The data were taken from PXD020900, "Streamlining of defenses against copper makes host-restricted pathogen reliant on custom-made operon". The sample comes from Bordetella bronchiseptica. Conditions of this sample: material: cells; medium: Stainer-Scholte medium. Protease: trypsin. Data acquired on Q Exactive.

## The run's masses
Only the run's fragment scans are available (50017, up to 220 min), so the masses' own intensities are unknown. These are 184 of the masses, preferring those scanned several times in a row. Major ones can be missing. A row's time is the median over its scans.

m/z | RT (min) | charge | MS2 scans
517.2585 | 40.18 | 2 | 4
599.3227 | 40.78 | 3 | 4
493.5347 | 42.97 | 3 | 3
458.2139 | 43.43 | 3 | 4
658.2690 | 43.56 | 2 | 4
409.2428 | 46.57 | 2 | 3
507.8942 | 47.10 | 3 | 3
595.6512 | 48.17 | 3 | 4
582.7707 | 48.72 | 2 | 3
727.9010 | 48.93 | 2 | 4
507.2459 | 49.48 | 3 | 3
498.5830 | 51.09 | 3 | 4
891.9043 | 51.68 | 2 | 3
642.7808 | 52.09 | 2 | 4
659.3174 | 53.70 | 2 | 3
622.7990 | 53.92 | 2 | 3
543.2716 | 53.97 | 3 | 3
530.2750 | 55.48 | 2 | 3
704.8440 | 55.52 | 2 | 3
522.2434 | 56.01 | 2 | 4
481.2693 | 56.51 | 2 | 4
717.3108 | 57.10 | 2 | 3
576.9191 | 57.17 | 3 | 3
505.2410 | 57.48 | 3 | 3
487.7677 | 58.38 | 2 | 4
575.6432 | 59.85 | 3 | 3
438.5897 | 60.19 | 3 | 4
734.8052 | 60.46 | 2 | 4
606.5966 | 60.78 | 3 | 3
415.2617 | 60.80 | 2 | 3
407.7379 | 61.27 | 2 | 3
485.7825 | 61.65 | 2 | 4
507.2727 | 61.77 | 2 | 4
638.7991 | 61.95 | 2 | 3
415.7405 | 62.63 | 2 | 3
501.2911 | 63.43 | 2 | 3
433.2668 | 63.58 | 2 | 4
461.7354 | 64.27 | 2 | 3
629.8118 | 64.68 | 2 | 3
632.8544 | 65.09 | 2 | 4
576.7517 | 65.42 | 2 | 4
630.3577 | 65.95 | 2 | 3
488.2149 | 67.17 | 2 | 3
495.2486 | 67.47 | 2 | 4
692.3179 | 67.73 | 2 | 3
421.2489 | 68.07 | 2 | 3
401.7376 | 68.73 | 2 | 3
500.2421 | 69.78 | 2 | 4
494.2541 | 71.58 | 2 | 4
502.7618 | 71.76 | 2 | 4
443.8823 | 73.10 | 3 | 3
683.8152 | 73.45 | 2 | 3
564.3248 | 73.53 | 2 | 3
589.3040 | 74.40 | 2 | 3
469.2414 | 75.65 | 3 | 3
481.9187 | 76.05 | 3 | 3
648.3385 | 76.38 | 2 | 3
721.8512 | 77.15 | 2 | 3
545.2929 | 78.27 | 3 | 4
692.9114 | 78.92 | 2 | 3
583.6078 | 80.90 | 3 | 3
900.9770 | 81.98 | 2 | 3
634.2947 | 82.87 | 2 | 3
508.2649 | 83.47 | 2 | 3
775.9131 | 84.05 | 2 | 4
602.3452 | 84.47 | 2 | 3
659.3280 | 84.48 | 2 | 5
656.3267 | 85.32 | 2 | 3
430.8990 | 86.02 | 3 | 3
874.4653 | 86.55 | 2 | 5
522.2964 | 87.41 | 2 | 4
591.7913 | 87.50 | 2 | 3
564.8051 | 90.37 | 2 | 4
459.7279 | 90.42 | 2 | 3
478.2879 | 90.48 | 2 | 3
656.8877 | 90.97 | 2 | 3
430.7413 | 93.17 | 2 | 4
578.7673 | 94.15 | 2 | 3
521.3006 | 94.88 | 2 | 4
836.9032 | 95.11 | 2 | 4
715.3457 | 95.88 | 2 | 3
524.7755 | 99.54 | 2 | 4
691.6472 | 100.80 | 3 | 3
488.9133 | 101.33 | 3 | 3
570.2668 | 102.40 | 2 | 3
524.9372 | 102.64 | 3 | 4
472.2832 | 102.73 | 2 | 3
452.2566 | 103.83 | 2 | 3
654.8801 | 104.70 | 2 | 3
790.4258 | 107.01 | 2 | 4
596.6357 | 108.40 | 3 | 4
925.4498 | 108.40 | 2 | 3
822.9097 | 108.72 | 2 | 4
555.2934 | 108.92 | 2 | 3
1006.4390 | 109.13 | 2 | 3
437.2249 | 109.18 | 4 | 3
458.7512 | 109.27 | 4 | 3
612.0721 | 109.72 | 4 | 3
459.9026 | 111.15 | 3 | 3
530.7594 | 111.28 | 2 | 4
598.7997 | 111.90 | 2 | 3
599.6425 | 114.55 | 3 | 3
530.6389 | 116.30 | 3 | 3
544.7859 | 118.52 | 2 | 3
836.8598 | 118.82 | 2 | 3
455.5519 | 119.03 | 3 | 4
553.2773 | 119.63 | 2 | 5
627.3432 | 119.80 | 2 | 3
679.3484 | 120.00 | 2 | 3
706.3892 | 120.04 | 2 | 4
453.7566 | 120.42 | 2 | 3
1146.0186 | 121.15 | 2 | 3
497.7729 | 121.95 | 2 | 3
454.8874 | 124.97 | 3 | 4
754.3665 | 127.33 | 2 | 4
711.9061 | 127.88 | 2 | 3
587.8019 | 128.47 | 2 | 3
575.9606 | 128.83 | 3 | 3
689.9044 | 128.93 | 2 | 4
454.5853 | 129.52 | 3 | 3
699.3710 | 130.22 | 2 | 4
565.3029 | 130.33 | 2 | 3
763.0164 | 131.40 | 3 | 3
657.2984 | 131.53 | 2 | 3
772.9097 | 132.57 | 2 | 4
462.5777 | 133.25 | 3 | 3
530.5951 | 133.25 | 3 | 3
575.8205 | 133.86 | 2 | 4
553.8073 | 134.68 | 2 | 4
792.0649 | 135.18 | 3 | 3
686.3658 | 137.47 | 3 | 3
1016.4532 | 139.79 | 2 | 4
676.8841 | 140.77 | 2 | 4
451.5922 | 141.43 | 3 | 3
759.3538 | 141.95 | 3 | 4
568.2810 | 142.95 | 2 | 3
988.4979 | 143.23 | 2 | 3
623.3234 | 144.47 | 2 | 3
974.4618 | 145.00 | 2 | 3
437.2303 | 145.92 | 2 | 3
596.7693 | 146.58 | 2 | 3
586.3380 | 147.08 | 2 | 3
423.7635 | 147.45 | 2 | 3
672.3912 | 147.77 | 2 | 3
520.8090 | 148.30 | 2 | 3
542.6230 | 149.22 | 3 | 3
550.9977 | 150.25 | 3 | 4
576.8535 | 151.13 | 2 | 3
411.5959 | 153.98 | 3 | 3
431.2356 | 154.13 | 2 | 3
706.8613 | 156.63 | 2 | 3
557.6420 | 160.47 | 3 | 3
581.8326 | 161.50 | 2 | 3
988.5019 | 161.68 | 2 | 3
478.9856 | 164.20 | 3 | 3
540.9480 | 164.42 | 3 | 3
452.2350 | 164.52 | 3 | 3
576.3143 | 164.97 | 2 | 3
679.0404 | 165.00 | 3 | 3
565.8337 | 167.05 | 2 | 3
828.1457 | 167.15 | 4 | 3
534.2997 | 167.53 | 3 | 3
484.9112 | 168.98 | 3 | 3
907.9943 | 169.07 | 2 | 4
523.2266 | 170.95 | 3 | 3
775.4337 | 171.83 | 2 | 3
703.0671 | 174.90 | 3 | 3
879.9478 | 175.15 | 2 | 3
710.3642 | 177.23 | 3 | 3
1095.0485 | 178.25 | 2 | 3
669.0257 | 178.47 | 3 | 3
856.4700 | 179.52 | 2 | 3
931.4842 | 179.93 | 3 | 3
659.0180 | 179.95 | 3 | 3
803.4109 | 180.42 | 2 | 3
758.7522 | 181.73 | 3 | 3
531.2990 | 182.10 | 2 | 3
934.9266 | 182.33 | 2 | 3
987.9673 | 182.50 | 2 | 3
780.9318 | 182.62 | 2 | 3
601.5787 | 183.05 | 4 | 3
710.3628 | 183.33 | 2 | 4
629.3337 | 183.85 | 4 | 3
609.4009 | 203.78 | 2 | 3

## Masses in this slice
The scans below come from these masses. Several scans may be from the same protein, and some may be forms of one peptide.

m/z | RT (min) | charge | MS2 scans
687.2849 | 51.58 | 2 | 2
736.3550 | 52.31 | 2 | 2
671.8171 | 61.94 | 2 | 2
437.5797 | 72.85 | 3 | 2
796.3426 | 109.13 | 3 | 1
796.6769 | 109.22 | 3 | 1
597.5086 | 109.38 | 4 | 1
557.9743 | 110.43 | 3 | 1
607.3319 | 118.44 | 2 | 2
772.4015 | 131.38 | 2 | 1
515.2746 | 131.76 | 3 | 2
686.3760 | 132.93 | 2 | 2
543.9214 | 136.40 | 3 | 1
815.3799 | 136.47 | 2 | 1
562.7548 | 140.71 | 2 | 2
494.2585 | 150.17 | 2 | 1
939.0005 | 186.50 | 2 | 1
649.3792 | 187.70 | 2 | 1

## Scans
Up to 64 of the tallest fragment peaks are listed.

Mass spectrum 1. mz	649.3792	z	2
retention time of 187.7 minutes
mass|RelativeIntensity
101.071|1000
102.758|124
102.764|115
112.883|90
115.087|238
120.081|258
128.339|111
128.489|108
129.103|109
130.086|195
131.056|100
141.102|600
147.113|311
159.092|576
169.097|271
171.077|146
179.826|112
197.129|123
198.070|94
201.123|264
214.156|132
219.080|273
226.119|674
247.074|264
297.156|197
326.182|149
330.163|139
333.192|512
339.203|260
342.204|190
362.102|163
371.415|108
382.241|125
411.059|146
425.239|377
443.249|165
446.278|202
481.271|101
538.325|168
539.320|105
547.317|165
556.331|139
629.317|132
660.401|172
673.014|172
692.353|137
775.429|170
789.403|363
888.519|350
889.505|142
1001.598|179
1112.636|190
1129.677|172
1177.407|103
Possible identities:
1. APQILDLTLWK | 99%
Source protein: Threonine--tRNA ligase (thrS, Q7WKF7)
Explained peaks: 101.071 = Q immonium, 141.102 = a2, 159.092 = W immonium, 333.192 = y2, 888.519 = y7, 147.113 = y1, 169.097 = b2, 339.203 = internal-PQI, 446.278 = y3, 297.156 = b3, 130.086 = y1-17, 1112.636 = y9-17, 342.204 = internal-ILD, 1001.598 = y8, 660.401 = y5, 1129.677 = y9, 775.429 = y6, 547.317 = y4, 443.249 = internal-LDLT, 556.331 = y9-18^2+, 129.103 = y1-18

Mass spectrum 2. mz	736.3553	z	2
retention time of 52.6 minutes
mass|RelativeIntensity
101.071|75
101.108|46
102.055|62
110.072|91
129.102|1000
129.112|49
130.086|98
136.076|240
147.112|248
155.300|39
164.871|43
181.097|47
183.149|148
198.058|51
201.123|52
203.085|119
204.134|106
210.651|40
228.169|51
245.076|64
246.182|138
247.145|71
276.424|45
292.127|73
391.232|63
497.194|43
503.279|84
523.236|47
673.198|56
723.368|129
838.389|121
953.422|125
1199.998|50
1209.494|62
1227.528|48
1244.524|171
Possible identities:
1. KVYQDN[Deamidated]GYQEVK | 99%
Source protein: Threonine--tRNA ligase (thrS, Q7WKF7)
Explained peaks: 129.102 = y1-18, 147.112 = y1, 136.076 = Y immonium, 1244.524 = y10, 246.182 = y2, 723.368 = y6, 953.422 = y8, 838.389 = y7, 130.086 = y1-17, 503.279 = y4, 101.071 = Q immonium, 292.127 = internal-YQ, 391.232 = b3, 102.055 = E immonium, 1209.494 = b10-17, 228.169 = b2, 1227.528 = y10-17, 101.108 = a1

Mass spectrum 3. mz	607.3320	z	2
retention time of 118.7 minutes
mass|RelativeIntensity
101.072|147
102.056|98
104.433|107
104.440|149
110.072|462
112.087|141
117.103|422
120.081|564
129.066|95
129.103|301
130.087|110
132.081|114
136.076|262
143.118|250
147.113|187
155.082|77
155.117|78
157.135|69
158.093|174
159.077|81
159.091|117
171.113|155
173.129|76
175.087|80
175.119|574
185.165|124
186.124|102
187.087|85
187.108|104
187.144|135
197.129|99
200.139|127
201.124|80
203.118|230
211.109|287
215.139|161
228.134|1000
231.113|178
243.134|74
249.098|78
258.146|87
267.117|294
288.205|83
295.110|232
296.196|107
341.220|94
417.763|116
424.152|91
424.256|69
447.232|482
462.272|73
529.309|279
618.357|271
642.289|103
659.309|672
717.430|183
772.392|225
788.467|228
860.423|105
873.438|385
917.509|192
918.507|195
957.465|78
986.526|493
Possible identities:
1. VQITLPDGSQR | 99%
Source protein: Threonine--tRNA ligase (thrS, Q7WKF7)
Explained peaks: 228.134 = b2, 659.309 = y6, 175.119 = y1, 986.526 = y9, 447.232 = y4, 873.438 = y8, 211.109 = b2-17, 772.392 = y7, 158.093 = y1-17, 101.072 = Q immonium, 112.087 = R-17 immonium, 200.139 = a2, 642.289 = y6-17, 341.220 = b3, 424.256 = b4-18

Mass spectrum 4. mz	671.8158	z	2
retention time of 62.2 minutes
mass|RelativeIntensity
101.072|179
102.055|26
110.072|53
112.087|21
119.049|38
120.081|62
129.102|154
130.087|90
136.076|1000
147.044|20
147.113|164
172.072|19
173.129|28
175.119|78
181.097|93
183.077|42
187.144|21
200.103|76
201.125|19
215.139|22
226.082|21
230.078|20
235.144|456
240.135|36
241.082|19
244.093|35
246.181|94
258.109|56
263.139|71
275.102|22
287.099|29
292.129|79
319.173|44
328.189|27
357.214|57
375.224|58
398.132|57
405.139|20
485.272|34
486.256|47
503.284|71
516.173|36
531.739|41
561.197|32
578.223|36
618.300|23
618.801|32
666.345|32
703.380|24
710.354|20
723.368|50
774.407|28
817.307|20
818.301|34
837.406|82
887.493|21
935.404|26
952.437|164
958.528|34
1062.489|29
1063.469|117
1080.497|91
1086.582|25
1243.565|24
Compared with scan 2, this peptide measures about 129.08 Da lighter. Shared peaks include scan 2's y1, y2, y4 and y6.
Possible identities:
1. VYQDNGYQEVK | 99%
Source protein: Threonine--tRNA ligase (thrS, Q7WKF7)
Explained peaks: 136.076 = Y immonium, 235.144 = a2, 101.072 = Q immonium, 952.437 = y8, 147.113 = y1, 129.102 = y1-18, 1063.469 = y9-17, 246.181 = y2, 1080.497 = y9, 130.087 = y1-17, 837.406 = y7, 292.129 = internal-YQ, 503.284 = y4, 263.139 = b2, 375.224 = y3, 357.214 = y3-18, 258.109 = internal-QE, 723.368 = y6, 486.256 = y4-17, 244.093 = internal-QD, 485.272 = y4-18, 666.345 = y5, 1062.489 = y9-18, 287.099 = internal-DNG, 935.404 = y8-17, 102.055 = E immonium, 1243.565 = y10, 230.078 = internal-DN, 172.072 = internal-NG

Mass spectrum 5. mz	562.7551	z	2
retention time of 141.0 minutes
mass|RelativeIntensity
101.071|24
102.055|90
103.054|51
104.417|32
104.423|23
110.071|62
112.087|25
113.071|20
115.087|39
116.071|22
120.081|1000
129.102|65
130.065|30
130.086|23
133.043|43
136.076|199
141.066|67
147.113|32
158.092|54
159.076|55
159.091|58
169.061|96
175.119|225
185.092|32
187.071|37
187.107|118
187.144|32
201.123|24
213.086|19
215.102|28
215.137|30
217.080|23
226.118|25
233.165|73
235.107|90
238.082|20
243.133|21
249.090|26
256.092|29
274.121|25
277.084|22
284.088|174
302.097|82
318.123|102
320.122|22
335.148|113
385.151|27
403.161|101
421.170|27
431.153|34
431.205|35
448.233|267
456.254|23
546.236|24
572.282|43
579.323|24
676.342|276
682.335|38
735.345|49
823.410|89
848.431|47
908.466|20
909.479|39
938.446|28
Possible identities:
1. EGDFIDLC[Carbamidomethyl]R | 99%
Source protein: Threonine--tRNA ligase (thrS, Q7WKF7)
Explained peaks: 120.081 = F immonium, 676.342 = y5, 448.233 = y3, 175.119 = y1, 284.088 = b3-18, 335.148 = y2, 318.123 = y2-17, 169.061 = b2-18, 102.055 = a1, 823.410 = y6, 302.097 = b3, 159.076 = a2, 158.092 = y1-17, 133.043 = C(cam) immonium, 187.071 = b2, 431.205 = y3-17, 431.153 = b4-18, 938.446 = y7, 112.087 = R-17 immonium, 274.121 = internal-LC[Carbamidomethyl], 546.236 = y4-17, 320.122 = internal-GDF

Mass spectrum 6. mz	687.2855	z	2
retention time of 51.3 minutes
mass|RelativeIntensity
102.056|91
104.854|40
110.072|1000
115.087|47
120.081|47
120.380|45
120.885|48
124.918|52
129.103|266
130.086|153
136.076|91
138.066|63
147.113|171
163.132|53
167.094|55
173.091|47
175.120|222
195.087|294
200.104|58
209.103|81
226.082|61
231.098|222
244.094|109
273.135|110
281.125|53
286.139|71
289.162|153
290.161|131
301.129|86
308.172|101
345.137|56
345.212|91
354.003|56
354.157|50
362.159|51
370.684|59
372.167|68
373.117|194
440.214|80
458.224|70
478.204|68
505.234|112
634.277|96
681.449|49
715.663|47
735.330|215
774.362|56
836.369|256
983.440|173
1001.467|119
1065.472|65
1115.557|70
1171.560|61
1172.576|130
Possible identities:
1. ENM[Oxidation]FTTESENR | 99%
Source protein: Threonine--tRNA ligase (thrS, Q7WKF7)
Explained peaks: 836.369 = y7, 175.120 = y1, 735.330 = y6, 373.117 = b3-18, 983.440 = y8, 289.162 = y2, 505.234 = y4, 244.094 = b2, 634.277 = y5, 102.056 = a1, 226.082 = b2-18, 120.081 = F immonium

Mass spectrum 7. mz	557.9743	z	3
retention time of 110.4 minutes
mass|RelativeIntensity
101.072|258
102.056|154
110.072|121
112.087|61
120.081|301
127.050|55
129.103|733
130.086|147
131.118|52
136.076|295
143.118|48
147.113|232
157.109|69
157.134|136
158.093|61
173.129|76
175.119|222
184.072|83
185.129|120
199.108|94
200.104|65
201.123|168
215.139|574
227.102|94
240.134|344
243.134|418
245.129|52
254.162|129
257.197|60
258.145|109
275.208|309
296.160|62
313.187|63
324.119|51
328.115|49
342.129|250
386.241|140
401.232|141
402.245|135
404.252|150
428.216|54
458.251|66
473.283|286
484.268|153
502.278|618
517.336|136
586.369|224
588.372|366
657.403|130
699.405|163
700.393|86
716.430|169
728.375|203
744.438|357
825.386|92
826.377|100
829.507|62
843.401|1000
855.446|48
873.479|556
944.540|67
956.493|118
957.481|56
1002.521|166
Possible identities:
1. RPFTPEDLQAIEKK | 99%
Source protein: Threonine--tRNA ligase (thrS, Q7WKF7)
Explained peaks: 843.401 = b7, 129.103 = y1-18, 502.278 = b4, 588.372 = y5, 240.134 = internal-EK-18, 275.208 = y2, 120.081 = F immonium, 101.072 = Q immonium, 342.129 = internal-PED, 147.113 = y1, 728.375 = b6, 716.430 = y6, 699.405 = y6-17, 102.056 = E immonium, 484.268 = b4-18, 404.252 = y3, 130.086 = y1-17, 401.232 = b3, 386.241 = y3-18, 157.134 = internal-AI-28, 517.336 = y4, 254.162 = b2, 185.129 = internal-AI, 956.493 = b8, 258.145 = internal-EK, 826.377 = b7-17, 227.102 = internal-PE, 199.108 = internal-TP, 825.386 = b7-18, 944.540 = y8, 200.104 = internal-QA, 313.187 = internal-LQA, 829.507 = y7, 112.087 = R-17 immonium, 257.197 = y2-18, 428.216 = internal-DLQA, 245.129 = internal-PF, 324.119 = internal-PED-18
Further peaks fit a co-eluting peptide: IEESAIANLR [z=2] - 175.119 = y1, 243.134 = b2, 402.245 = y3, 473.283 = y4, 586.369 = y5, 657.403 = y6, 744.438 = y7, 873.479 = y8, 1002.521 = y9

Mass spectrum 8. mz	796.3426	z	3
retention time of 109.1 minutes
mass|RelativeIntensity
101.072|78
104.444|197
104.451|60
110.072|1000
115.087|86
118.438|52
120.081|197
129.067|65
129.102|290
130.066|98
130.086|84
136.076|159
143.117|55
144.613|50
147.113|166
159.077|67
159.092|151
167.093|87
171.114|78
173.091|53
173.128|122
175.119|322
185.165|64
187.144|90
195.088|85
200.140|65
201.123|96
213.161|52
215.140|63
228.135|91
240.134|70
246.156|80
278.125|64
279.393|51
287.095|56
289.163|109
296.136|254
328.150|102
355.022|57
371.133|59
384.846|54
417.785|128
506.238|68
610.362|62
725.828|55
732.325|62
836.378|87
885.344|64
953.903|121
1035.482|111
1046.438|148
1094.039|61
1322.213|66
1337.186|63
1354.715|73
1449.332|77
Compared with scan 6, this peptide measures about 1013.45 Da heavier. Recurring here: scan 6's y1, y2 and y7.
Possible identities:
1. TGHWDNYRENMFTTESENR | 90%
Source protein: Threonine--tRNA ligase (thrS, Q7WKF7)
Explained peaks: 110.072 = H immonium, 175.119 = y1, 296.136 = b3, 120.081 = F immonium, 136.076 = Y immonium, 159.092 = W immonium, 1046.438 = y16^2+, 289.163 = y2, 167.093 = internal-GH-28, 836.378 = y7, 195.088 = internal-GH, 159.077 = b2, 278.125 = b3-18

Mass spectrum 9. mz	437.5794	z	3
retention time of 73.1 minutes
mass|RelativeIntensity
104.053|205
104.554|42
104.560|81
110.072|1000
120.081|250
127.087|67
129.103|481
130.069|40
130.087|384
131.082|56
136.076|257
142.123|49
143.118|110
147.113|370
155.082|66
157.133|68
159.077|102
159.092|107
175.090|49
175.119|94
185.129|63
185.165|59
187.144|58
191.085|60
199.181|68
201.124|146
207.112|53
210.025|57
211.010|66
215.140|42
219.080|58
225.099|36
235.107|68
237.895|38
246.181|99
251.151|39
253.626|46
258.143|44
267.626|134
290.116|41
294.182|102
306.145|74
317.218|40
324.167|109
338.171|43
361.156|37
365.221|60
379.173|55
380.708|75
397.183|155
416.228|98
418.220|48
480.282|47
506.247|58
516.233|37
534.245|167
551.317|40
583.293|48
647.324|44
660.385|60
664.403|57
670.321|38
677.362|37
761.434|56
Possible identities:
1. HSTAHLLAYAVK | 99%
Source protein: Threonine--tRNA ligase (thrS, Q7WKF7)
Explained peaks: 110.072 = H immonium, 129.103 = y1-18, 130.087 = y1-17, 147.113 = y1, 136.076 = Y immonium, 534.245 = b5, 397.183 = b4, 267.626 = b5^2+, 324.167 = b6^2+, 246.181 = y2, 416.228 = b8^2+, 380.708 = b7^2+, 306.145 = internal-AYA, 157.133 = internal-LA-28, 235.107 = internal-AY, 185.129 = internal-LA, 506.247 = a5, 664.403 = y6, 379.173 = b4-18, 207.112 = internal-AY-28, 480.282 = y4, 647.324 = b6, 317.218 = y3, 551.317 = y5, 251.151 = internal-HL, 516.233 = b5-18, 225.099 = b2

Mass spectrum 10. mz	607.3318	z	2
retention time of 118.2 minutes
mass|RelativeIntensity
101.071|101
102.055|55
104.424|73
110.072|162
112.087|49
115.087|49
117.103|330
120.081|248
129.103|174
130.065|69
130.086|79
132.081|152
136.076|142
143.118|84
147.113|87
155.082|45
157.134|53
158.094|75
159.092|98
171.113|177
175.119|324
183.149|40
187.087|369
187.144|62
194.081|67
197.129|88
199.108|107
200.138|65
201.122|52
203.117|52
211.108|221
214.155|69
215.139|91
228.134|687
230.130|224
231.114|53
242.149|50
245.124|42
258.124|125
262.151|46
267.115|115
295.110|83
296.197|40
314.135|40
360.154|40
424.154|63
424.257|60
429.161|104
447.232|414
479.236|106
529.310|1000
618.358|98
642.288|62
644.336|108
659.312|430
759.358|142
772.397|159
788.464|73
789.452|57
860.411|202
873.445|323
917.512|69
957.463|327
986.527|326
Same precursor as scan 3. Shared peaks include scan 3's b2, y1, y4, y6, y7, y8 and y9.
Possible identities:
1. VQITLPDGSQR | 99%
Source protein: Threonine--tRNA ligase (thrS, Q7WKF7)
Explained peaks: 228.134 = b2, 659.312 = y6, 447.232 = y4, 986.527 = y9, 175.119 = y1, 873.445 = y8, 211.108 = b2-17, 772.397 = y7, 101.071 = Q immonium, 158.094 = y1-17, 200.138 = a2, 642.288 = y6-17, 424.257 = b4-18, 112.087 = R-17 immonium
Further peaks fit a co-eluting peptide: M[Oxidation]FEAVGVTVSR [z=2] - 262.151 = y2, 295.110 = b2, 424.154 = b3, 618.358 = y6, 788.464 = y8, 917.512 = y9

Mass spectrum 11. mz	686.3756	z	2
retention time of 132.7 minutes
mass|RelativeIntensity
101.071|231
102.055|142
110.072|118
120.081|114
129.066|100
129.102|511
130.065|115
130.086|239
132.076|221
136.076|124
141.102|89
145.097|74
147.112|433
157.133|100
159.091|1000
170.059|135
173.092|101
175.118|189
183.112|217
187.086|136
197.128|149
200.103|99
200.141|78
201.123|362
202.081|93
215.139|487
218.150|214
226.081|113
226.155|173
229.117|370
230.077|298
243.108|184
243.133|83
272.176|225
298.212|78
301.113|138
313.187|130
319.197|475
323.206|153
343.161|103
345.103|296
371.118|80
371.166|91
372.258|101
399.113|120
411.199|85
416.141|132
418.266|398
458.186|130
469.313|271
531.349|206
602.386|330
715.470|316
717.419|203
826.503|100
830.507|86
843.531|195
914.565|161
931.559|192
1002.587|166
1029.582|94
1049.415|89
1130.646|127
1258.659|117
Possible identities:
1. IDNDAQLAIVTAK | 99%
Source protein: Threonine--tRNA ligase (thrS, Q7WKF7)
Explained peaks: 129.102 = y1-18, 319.197 = y3, 147.112 = y1, 418.266 = y4, 229.117 = b2, 201.123 = a2, 602.386 = y6, 715.470 = y7, 345.103 = internal-DND, 130.086 = y1-17, 101.071 = Q immonium, 218.150 = y2, 531.349 = y5, 843.531 = y8, 914.565 = y9, 301.113 = internal-NDA, 416.141 = internal-DNDA, 313.187 = internal-AQL, 458.186 = b4, 1258.659 = y12, 343.161 = b3, 826.503 = y8-17, 1029.582 = y10, 298.212 = internal-LAI, 200.141 = y2-18

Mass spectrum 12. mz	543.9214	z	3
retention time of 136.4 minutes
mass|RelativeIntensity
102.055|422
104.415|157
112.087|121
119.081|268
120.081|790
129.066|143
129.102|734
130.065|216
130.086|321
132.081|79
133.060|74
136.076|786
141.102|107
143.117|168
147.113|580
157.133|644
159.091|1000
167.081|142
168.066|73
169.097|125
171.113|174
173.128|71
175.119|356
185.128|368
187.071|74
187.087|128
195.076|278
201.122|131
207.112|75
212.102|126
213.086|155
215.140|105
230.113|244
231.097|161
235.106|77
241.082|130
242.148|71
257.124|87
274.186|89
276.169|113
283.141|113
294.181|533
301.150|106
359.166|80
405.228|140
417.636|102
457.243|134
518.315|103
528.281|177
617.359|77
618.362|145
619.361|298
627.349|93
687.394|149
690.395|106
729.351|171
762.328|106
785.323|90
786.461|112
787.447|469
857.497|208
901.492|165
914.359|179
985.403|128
Possible identities:
1. EEWSRDEAVAYFK | 90%
Source protein: Threonine--tRNA ligase (thrS, Q7WKF7)
Explained peaks: 159.091 = W immonium, 120.081 = F immonium, 136.076 = Y immonium, 129.102 = y1-18, 147.113 = y1, 294.181 = y2, 102.055 = a1, 130.086 = y1-17, 914.359 = b7-18, 528.281 = y4, 231.097 = a2, 457.243 = y3, 241.082 = b2-18, 985.403 = b8-18, 112.087 = R-17 immonium, 276.169 = y2-18, 627.349 = y5, 785.323 = b6-18, 359.166 = internal-SRD, 242.148 = internal-AVA

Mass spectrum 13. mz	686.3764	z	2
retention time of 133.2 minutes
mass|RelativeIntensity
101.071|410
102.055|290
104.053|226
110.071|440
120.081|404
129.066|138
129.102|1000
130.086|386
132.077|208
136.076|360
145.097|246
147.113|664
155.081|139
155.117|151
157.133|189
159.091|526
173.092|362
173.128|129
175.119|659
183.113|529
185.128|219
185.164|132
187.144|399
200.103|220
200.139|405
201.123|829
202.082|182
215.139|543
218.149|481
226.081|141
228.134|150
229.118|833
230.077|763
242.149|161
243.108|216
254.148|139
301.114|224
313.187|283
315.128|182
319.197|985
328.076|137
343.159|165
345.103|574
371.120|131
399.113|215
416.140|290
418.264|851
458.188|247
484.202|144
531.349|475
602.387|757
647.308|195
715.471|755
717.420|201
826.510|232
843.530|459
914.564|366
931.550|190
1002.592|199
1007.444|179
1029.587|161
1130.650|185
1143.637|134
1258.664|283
Same precursor as scan 11. Shared peaks include scan 11's y4, y5, y6, y7, y8, y9, y10 and y12.
Possible identities:
1. IDNDAQLAIVTAK | 99%
Source protein: Threonine--tRNA ligase (thrS, Q7WKF7)
Explained peaks: 129.102 = y1-18, 319.197 = y3, 418.264 = y4, 229.118 = b2, 201.123 = a2, 230.077 = internal-DN, 602.387 = y6, 715.471 = y7, 147.113 = y1, 345.103 = internal-DND, 218.149 = y2, 531.349 = y5, 843.530 = y8, 101.071 = Q immonium, 200.139 = y2-18, 130.086 = y1-17, 914.564 = y9, 173.092 = internal-TA, 416.140 = internal-DNDA, 1258.664 = y12, 313.187 = internal-AQL, 458.188 = b4, 145.097 = internal-TA-28, 826.510 = y8-17, 301.114 = internal-NDA, 200.103 = internal-AQ, 185.128 = internal-LA, 157.133 = internal-LA-28, 202.082 = internal-DN-28, 315.128 = internal-DAQ, 343.159 = b3, 1029.587 = y10, 242.149 = internal-QL, 155.081 = internal-TA-18, 1143.637 = y11

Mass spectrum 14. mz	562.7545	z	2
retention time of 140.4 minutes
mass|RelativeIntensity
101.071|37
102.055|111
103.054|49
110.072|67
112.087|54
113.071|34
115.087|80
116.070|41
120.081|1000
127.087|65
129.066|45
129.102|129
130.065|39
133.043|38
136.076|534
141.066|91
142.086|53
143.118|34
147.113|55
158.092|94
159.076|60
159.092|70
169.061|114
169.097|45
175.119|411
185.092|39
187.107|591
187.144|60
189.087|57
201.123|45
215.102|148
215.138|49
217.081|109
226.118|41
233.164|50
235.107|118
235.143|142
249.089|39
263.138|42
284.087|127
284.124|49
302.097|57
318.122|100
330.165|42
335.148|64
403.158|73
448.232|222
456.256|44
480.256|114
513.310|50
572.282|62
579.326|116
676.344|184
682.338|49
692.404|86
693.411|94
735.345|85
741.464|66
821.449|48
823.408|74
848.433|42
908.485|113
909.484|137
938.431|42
The same precursor as scan 5. Shared peaks include that scan's b3, y1, y2, y3, y5, y6 and y7.
Possible identities:
1. EGDFIDLC[Carbamidomethyl]R | 99%
Source protein: Threonine--tRNA ligase (thrS, Q7WKF7)
Explained peaks: 120.081 = F immonium, 175.119 = y1, 448.232 = y3, 676.344 = y5, 284.087 = b3-18, 169.061 = b2-18, 102.055 = a1, 318.122 = y2-17, 158.092 = y1-17, 823.408 = y6, 335.148 = y2, 159.076 = a2, 302.097 = b3, 112.087 = R-17 immonium, 330.165 = y5-17^2+, 938.431 = y7, 133.043 = C(cam) immonium
Further peaks fit a co-eluting peptide: DVSEIVYAAR [z=2] - 215.102 = b2, 480.256 = y4, 579.326 = y5, 692.404 = y6, 821.449 = y7, 908.485 = y8

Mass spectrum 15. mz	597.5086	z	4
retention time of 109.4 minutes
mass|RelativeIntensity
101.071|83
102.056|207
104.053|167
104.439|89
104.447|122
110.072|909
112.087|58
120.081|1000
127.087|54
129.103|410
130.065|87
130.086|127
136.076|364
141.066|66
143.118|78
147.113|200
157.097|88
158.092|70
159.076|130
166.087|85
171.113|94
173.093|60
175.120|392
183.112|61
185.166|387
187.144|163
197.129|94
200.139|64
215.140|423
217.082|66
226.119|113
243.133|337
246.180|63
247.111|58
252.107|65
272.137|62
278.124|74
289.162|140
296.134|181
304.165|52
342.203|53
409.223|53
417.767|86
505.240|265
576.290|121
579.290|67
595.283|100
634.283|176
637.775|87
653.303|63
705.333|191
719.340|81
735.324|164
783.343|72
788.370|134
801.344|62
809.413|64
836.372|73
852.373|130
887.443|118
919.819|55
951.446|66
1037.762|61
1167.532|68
Same neutral mass as scan 8, in a different charge state and at about the same time. Recurring here: that scan's b2, b3, y1, y2 and y7.
Possible identities:
1. TGHWDNYRENMFTTESENR | 90%
Source protein: Threonine--tRNA ligase (thrS, Q7WKF7)
Explained peaks: 120.081 = F immonium, 110.072 = H immonium, 175.120 = y1, 136.076 = Y immonium, 505.240 = y4, 102.056 = E immonium, 296.134 = b3, 634.283 = y5, 104.053 = M immonium, 735.324 = y6, 289.162 = y2, 159.076 = b2, 278.124 = b3-18, 836.372 = y7, 158.092 = y1-17, 217.082 = internal-ES, 141.066 = b2-18, 272.137 = y2-17, 112.087 = R-17 immonium

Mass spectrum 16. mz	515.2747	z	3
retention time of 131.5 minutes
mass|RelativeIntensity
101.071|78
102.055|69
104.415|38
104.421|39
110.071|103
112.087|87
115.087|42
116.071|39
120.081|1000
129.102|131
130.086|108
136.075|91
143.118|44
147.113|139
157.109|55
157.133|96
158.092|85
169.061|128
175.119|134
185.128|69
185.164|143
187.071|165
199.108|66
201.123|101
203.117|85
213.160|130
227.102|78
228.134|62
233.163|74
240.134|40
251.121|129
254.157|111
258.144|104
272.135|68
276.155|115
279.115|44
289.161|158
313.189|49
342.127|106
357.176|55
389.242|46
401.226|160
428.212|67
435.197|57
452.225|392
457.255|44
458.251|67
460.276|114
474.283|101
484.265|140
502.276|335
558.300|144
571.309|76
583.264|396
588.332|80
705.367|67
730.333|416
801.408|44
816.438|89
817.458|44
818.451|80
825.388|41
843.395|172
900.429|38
Against scan 7, the neutral mass is about 128.10 Da lighter. Shared peaks include that scan's b2, b3, b4, b7 and y1. Shifted by that mass: scan 7's y3 to 276.155 (y2 here), y4 to 389.242 (y3 here), y5 to 460.276 (y4 here), y6 to 588.332 (y5 here), y8 to 816.438 (y7 here).
Possible identities:
1. RPFTPEDLQAIEK | 99%
Source protein: Threonine--tRNA ligase (thrS, Q7WKF7)
Explained peaks: 120.081 = F immonium, 502.276 = b4, 843.395 = b7, 401.226 = b3, 484.265 = b4-18, 147.113 = y1, 129.102 = y1-18, 276.155 = y2, 460.276 = y4, 254.157 = b2, 130.086 = y1-17, 342.127 = internal-PED, 258.144 = y2-18, 474.283 = a4, 816.438 = y7, 112.087 = R-17 immonium, 588.332 = y5, 101.071 = Q immonium, 571.309 = y5-17, 102.055 = E immonium, 428.212 = internal-DLQA, 357.176 = internal-DLQ, 313.189 = internal-LQA, 389.242 = y3, 825.388 = b7-18
Further peaks fit a co-eluting peptide: EGIFMYGGR [z=2] - 175.119 = y1, 187.071 = b2, 289.161 = y3, 452.225 = y4, 583.264 = y5, 730.333 = y6

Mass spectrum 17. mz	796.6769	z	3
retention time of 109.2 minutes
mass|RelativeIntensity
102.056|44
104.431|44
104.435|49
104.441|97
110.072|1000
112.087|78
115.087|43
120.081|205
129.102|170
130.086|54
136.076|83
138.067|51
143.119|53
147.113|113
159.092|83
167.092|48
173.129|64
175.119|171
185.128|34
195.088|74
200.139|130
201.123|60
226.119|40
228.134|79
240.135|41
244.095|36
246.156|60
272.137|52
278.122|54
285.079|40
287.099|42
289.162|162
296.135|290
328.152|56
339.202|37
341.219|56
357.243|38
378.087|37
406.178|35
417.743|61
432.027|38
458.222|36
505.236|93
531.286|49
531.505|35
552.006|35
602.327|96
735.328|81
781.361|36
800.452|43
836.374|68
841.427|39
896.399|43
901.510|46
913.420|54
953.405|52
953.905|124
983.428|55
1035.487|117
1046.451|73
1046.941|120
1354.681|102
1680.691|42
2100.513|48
Possible identities:
1. TGHWDNYRENMFTTESENR selected as M+1 | 85%
2. something unlisted | 15%
Source protein: Threonine--tRNA ligase (thrS, Q7WKF7)
Explained peaks: 110.072 = H immonium, 296.135 = b3, 120.081 = F immonium, 175.119 = y1, 289.162 = y2, 953.905 = y15^2+ isotope, 505.236 = y4, 136.076 = Y immonium, 159.092 = W immonium, 735.328 = y6, 112.087 = R-17 immonium, 195.088 = internal-GH, 1046.451 = y16^2+, 836.374 = y7, 278.122 = b3-18, 272.137 = y2-17, 953.405 = y15^2+, 167.092 = internal-GH-28, 102.056 = E immonium, 244.095 = internal-EN

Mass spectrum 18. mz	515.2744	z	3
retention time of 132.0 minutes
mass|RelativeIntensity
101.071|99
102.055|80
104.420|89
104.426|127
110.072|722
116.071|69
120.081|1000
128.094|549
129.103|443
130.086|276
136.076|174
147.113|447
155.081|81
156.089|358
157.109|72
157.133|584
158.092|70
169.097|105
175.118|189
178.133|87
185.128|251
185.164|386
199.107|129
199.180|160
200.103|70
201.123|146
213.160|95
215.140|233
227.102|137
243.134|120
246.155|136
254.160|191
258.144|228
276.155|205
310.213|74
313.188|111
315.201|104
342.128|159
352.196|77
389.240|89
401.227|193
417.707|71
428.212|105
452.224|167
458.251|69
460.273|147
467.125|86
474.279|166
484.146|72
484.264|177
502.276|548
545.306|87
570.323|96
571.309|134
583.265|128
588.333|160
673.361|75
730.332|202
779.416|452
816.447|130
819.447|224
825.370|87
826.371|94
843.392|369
The same precursor as scan 16. The peaks in common include that scan's b4, b7, y1, y2, y3, y4, y5 and y7.
Possible identities:
1. RPFTPEDLQAIEK | 99%
Source protein: Threonine--tRNA ligase (thrS, Q7WKF7)
Explained peaks: 120.081 = F immonium, 502.276 = b4, 147.113 = y1, 129.103 = y1-18, 843.392 = b7, 130.086 = y1-17, 258.144 = y2-18, 276.155 = y2, 401.227 = b3, 254.160 = b2, 484.264 = b4-18, 474.279 = a4, 588.333 = y5, 342.128 = internal-PED, 460.273 = y4, 571.309 = y5-17, 816.447 = y7, 243.134 = b4-17^2+, 313.188 = internal-LQA, 428.212 = internal-DLQA, 101.071 = Q immonium, 570.323 = y5-18, 826.371 = b7-17, 389.240 = y3, 102.055 = E immonium

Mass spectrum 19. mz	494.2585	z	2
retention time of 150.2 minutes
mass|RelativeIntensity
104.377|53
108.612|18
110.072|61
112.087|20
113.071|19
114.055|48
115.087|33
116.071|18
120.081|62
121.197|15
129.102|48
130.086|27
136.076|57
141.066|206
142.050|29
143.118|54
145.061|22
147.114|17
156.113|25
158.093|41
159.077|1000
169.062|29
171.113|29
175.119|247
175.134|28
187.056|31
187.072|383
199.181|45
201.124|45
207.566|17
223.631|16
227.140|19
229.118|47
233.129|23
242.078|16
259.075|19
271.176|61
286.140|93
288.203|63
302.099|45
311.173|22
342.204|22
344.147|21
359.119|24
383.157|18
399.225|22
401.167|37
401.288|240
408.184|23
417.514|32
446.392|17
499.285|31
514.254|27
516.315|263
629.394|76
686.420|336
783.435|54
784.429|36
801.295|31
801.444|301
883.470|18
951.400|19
Possible identities:
1. DADGLDLIR | 99%
Source protein: Threonine--tRNA ligase (thrS, Q7WKF7)
Explained peaks: 159.077 = a2, 187.072 = b2, 686.420 = y6, 801.444 = y7, 516.315 = y4, 175.119 = y1, 401.288 = y3, 286.140 = internal-DGL, 629.394 = y5, 288.203 = y2, 271.176 = y2-17, 143.118 = internal-GL-28, 783.435 = y7-18, 229.118 = internal-LD, 302.099 = b3, 201.124 = internal-LD-28, 158.093 = y1-17, 401.167 = internal-DGLD, 499.285 = y4-17, 169.062 = b2-18, 171.113 = internal-GL, 359.119 = b4, 342.204 = internal-LDL, 399.225 = internal-GLDL, 112.087 = R-17 immonium

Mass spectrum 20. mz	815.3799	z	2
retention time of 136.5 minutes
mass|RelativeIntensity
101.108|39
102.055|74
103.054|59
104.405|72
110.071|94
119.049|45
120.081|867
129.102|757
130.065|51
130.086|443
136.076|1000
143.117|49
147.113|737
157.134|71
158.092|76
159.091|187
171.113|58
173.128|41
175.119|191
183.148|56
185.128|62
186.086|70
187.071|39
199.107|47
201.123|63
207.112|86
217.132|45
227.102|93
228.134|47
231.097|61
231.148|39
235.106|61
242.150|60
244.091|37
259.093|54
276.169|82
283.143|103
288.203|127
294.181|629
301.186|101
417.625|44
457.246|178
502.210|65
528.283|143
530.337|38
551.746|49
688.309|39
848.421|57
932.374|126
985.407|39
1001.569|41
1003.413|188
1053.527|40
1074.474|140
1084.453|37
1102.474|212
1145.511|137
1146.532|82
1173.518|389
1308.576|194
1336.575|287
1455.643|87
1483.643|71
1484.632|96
Same neutral mass as scan 12, in a different charge state and at about the same time. Recurring here: scan 12's y1, y2, y3 and y4.
Possible identities:
1. EEWSRDEAVAYFK | 99%
Source protein: Threonine--tRNA ligase (thrS, Q7WKF7)
Explained peaks: 136.076 = Y immonium, 120.081 = F immonium, 129.102 = y1-18, 147.113 = y1, 294.181 = y2, 130.086 = y1-17, 1173.518 = b10, 1336.575 = b11, 1102.474 = b9, 1003.413 = b8, 159.091 = W immonium, 457.246 = y3, 528.283 = y4, 932.374 = b7, 207.112 = internal-AY-28, 276.169 = y2-18, 102.055 = a1, 1483.643 = b12, 502.210 = b8^2+, 235.106 = internal-AY, 231.097 = a2, 242.150 = internal-AVA, 171.113 = internal-AV, 259.093 = b2, 143.117 = internal-AV-28, 551.746 = b9^2+, 688.309 = b5, 101.108 = K immonium, 985.407 = b8-18

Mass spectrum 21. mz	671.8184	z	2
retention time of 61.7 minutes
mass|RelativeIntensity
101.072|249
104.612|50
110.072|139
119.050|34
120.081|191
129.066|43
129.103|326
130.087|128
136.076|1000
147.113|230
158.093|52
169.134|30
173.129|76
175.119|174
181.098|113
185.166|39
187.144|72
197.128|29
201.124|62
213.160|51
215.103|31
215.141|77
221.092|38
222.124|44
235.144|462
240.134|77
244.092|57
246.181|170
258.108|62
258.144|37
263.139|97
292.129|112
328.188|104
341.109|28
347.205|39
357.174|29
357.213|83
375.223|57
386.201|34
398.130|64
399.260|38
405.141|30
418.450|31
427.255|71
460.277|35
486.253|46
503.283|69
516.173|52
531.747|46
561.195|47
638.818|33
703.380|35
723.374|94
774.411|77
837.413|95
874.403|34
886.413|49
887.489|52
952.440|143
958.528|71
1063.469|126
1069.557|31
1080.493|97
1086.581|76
The same precursor as scan 4. The peaks in common include scan 4's y1, y2, y3, y4, y6, y7, y8 and y9.
Possible identities:
1. VYQDNGYQEVK | 99%
Source protein: Threonine--tRNA ligase (thrS, Q7WKF7)
Explained peaks: 136.076 = Y immonium, 235.144 = a2, 129.103 = y1-18, 101.072 = Q immonium, 147.113 = y1, 246.181 = y2, 952.440 = y8, 130.087 = y1-17, 1063.469 = y9-17, 292.129 = internal-YQ, 1080.493 = y9, 263.139 = b2, 837.413 = y7, 723.374 = y6, 357.213 = y3-18, 503.283 = y4, 258.108 = internal-QE, 375.223 = y3, 244.092 = internal-QD, 531.747 = y9-18^2+, 486.253 = y4-17, 221.092 = internal-GY

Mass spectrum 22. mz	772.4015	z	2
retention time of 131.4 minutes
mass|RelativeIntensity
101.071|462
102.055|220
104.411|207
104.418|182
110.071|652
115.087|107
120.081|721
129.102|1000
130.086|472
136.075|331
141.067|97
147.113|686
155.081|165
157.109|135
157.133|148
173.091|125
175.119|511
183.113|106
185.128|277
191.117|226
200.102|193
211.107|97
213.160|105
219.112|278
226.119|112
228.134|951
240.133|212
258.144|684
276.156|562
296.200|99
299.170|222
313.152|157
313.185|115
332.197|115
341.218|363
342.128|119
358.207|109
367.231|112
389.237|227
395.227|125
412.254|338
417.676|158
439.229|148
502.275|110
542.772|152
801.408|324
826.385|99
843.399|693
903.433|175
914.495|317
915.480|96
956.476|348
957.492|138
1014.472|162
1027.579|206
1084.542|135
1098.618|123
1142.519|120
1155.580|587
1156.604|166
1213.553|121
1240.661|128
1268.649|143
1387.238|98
Same neutral mass as scan 18, in a different charge state. The peaks in common include scan 18's b4, b7, y1, y2 and y3.
Possible identities:
1. RPFTPEDLQAIEK | 90%
Source protein: Threonine--tRNA ligase (thrS, Q7WKF7)
Explained peaks: 129.102 = y1-18, 120.081 = F immonium, 843.399 = b7, 147.113 = y1, 258.144 = y2-18, 1155.580 = b10, 276.156 = y2, 130.086 = y1-17, 101.071 = Q immonium, 956.476 = b8, 389.237 = y3, 102.055 = E immonium, 542.772 = b9^2+, 1268.649 = b11, 1084.542 = b9, 1240.661 = a11, 342.128 = internal-PED, 313.185 = internal-LQA, 502.275 = b4, 826.385 = b7-17

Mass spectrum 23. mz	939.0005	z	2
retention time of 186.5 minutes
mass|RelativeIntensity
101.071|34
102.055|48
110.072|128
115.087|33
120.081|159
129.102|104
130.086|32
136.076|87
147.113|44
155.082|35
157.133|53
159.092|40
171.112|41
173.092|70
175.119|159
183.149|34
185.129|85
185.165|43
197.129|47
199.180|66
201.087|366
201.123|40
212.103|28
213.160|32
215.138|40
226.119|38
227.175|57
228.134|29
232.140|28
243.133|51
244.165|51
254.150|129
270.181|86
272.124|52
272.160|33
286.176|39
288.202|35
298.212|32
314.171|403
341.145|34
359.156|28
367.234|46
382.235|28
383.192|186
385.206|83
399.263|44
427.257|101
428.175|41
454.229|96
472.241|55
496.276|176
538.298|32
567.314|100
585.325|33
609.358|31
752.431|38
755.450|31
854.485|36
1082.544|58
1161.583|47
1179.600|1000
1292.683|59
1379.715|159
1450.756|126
Possible identities:
1. AEIIASIPSNETLSLYR | 99%
Source protein: Threonine--tRNA ligase (thrS, Q7WKF7)
Explained peaks: 1179.600 = y10, 314.171 = b3, 201.087 = b2, 175.119 = y1, 1379.715 = y12, 254.150 = internal-IAS-18, 1450.756 = y13, 427.257 = b4, 567.314 = b6-18, 136.076 = Y immonium, 185.129 = internal-IA, 385.206 = internal-SIPS, 173.092 = a2, 199.180 = internal-II-28, 1292.683 = y11, 1082.544 = y9, 227.175 = internal-II, 157.133 = internal-IA-28, 243.133 = internal-EI, 102.055 = E immonium, 1161.583 = y10-18, 197.129 = internal-TL-18, 399.263 = a4, 428.175 = internal-PSNE, 215.138 = internal-TL, 201.123 = internal-SI, 286.176 = a3, 752.431 = y6, 585.325 = b6, 272.160 = internal-IAS, 298.212 = internal-IIA, 538.298 = y4

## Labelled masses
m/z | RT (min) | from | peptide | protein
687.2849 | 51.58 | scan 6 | ENM[Oxidation]FTTESENR | thrS
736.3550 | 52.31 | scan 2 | KVYQDN[Deamidated]GYQEVK | thrS
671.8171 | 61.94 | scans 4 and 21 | VYQDNGYQEVK | thrS
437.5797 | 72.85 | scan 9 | HSTAHLLAYAVK | thrS
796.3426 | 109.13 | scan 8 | TGHWDNYRENMFTTESENR | thrS
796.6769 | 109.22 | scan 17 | TGHWDNYRENMFTTESENR selected as M+1 | thrS
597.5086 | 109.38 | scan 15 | TGHWDNYRENMFTTESENR | thrS
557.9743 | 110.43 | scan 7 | RPFTPEDLQAIEKK | thrS
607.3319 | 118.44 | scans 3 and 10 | VQITLPDGSQR | thrS
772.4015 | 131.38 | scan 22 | RPFTPEDLQAIEK | thrS
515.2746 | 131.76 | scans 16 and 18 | RPFTPEDLQAIEK | thrS
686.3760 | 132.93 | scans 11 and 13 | IDNDAQLAIVTAK | thrS
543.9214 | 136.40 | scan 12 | EEWSRDEAVAYFK | thrS
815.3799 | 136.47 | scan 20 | EEWSRDEAVAYFK | thrS
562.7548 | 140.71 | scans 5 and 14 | EGDFIDLC[Carbamidomethyl]R | thrS
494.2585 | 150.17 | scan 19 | DADGLDLIR | thrS
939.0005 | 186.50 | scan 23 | AEIIASIPSNETLSLYR | thrS
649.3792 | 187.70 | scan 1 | APQILDLTLWK | thrS

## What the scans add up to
- Scans 1, 2, 3, 4, 5, 6, 7, 8, 9, 10, 11, 12, 13, 14, 15, 16, 17, 18, 19, 20, 21, 22 and 23: 14 peptides of Threonine--tRNA ligase (thrS, Q7WKF7). These scans cover residues 2-12, 56-89, 115-128, 142-154, 162-187, 287-309 and 311-329 of its 649 residues.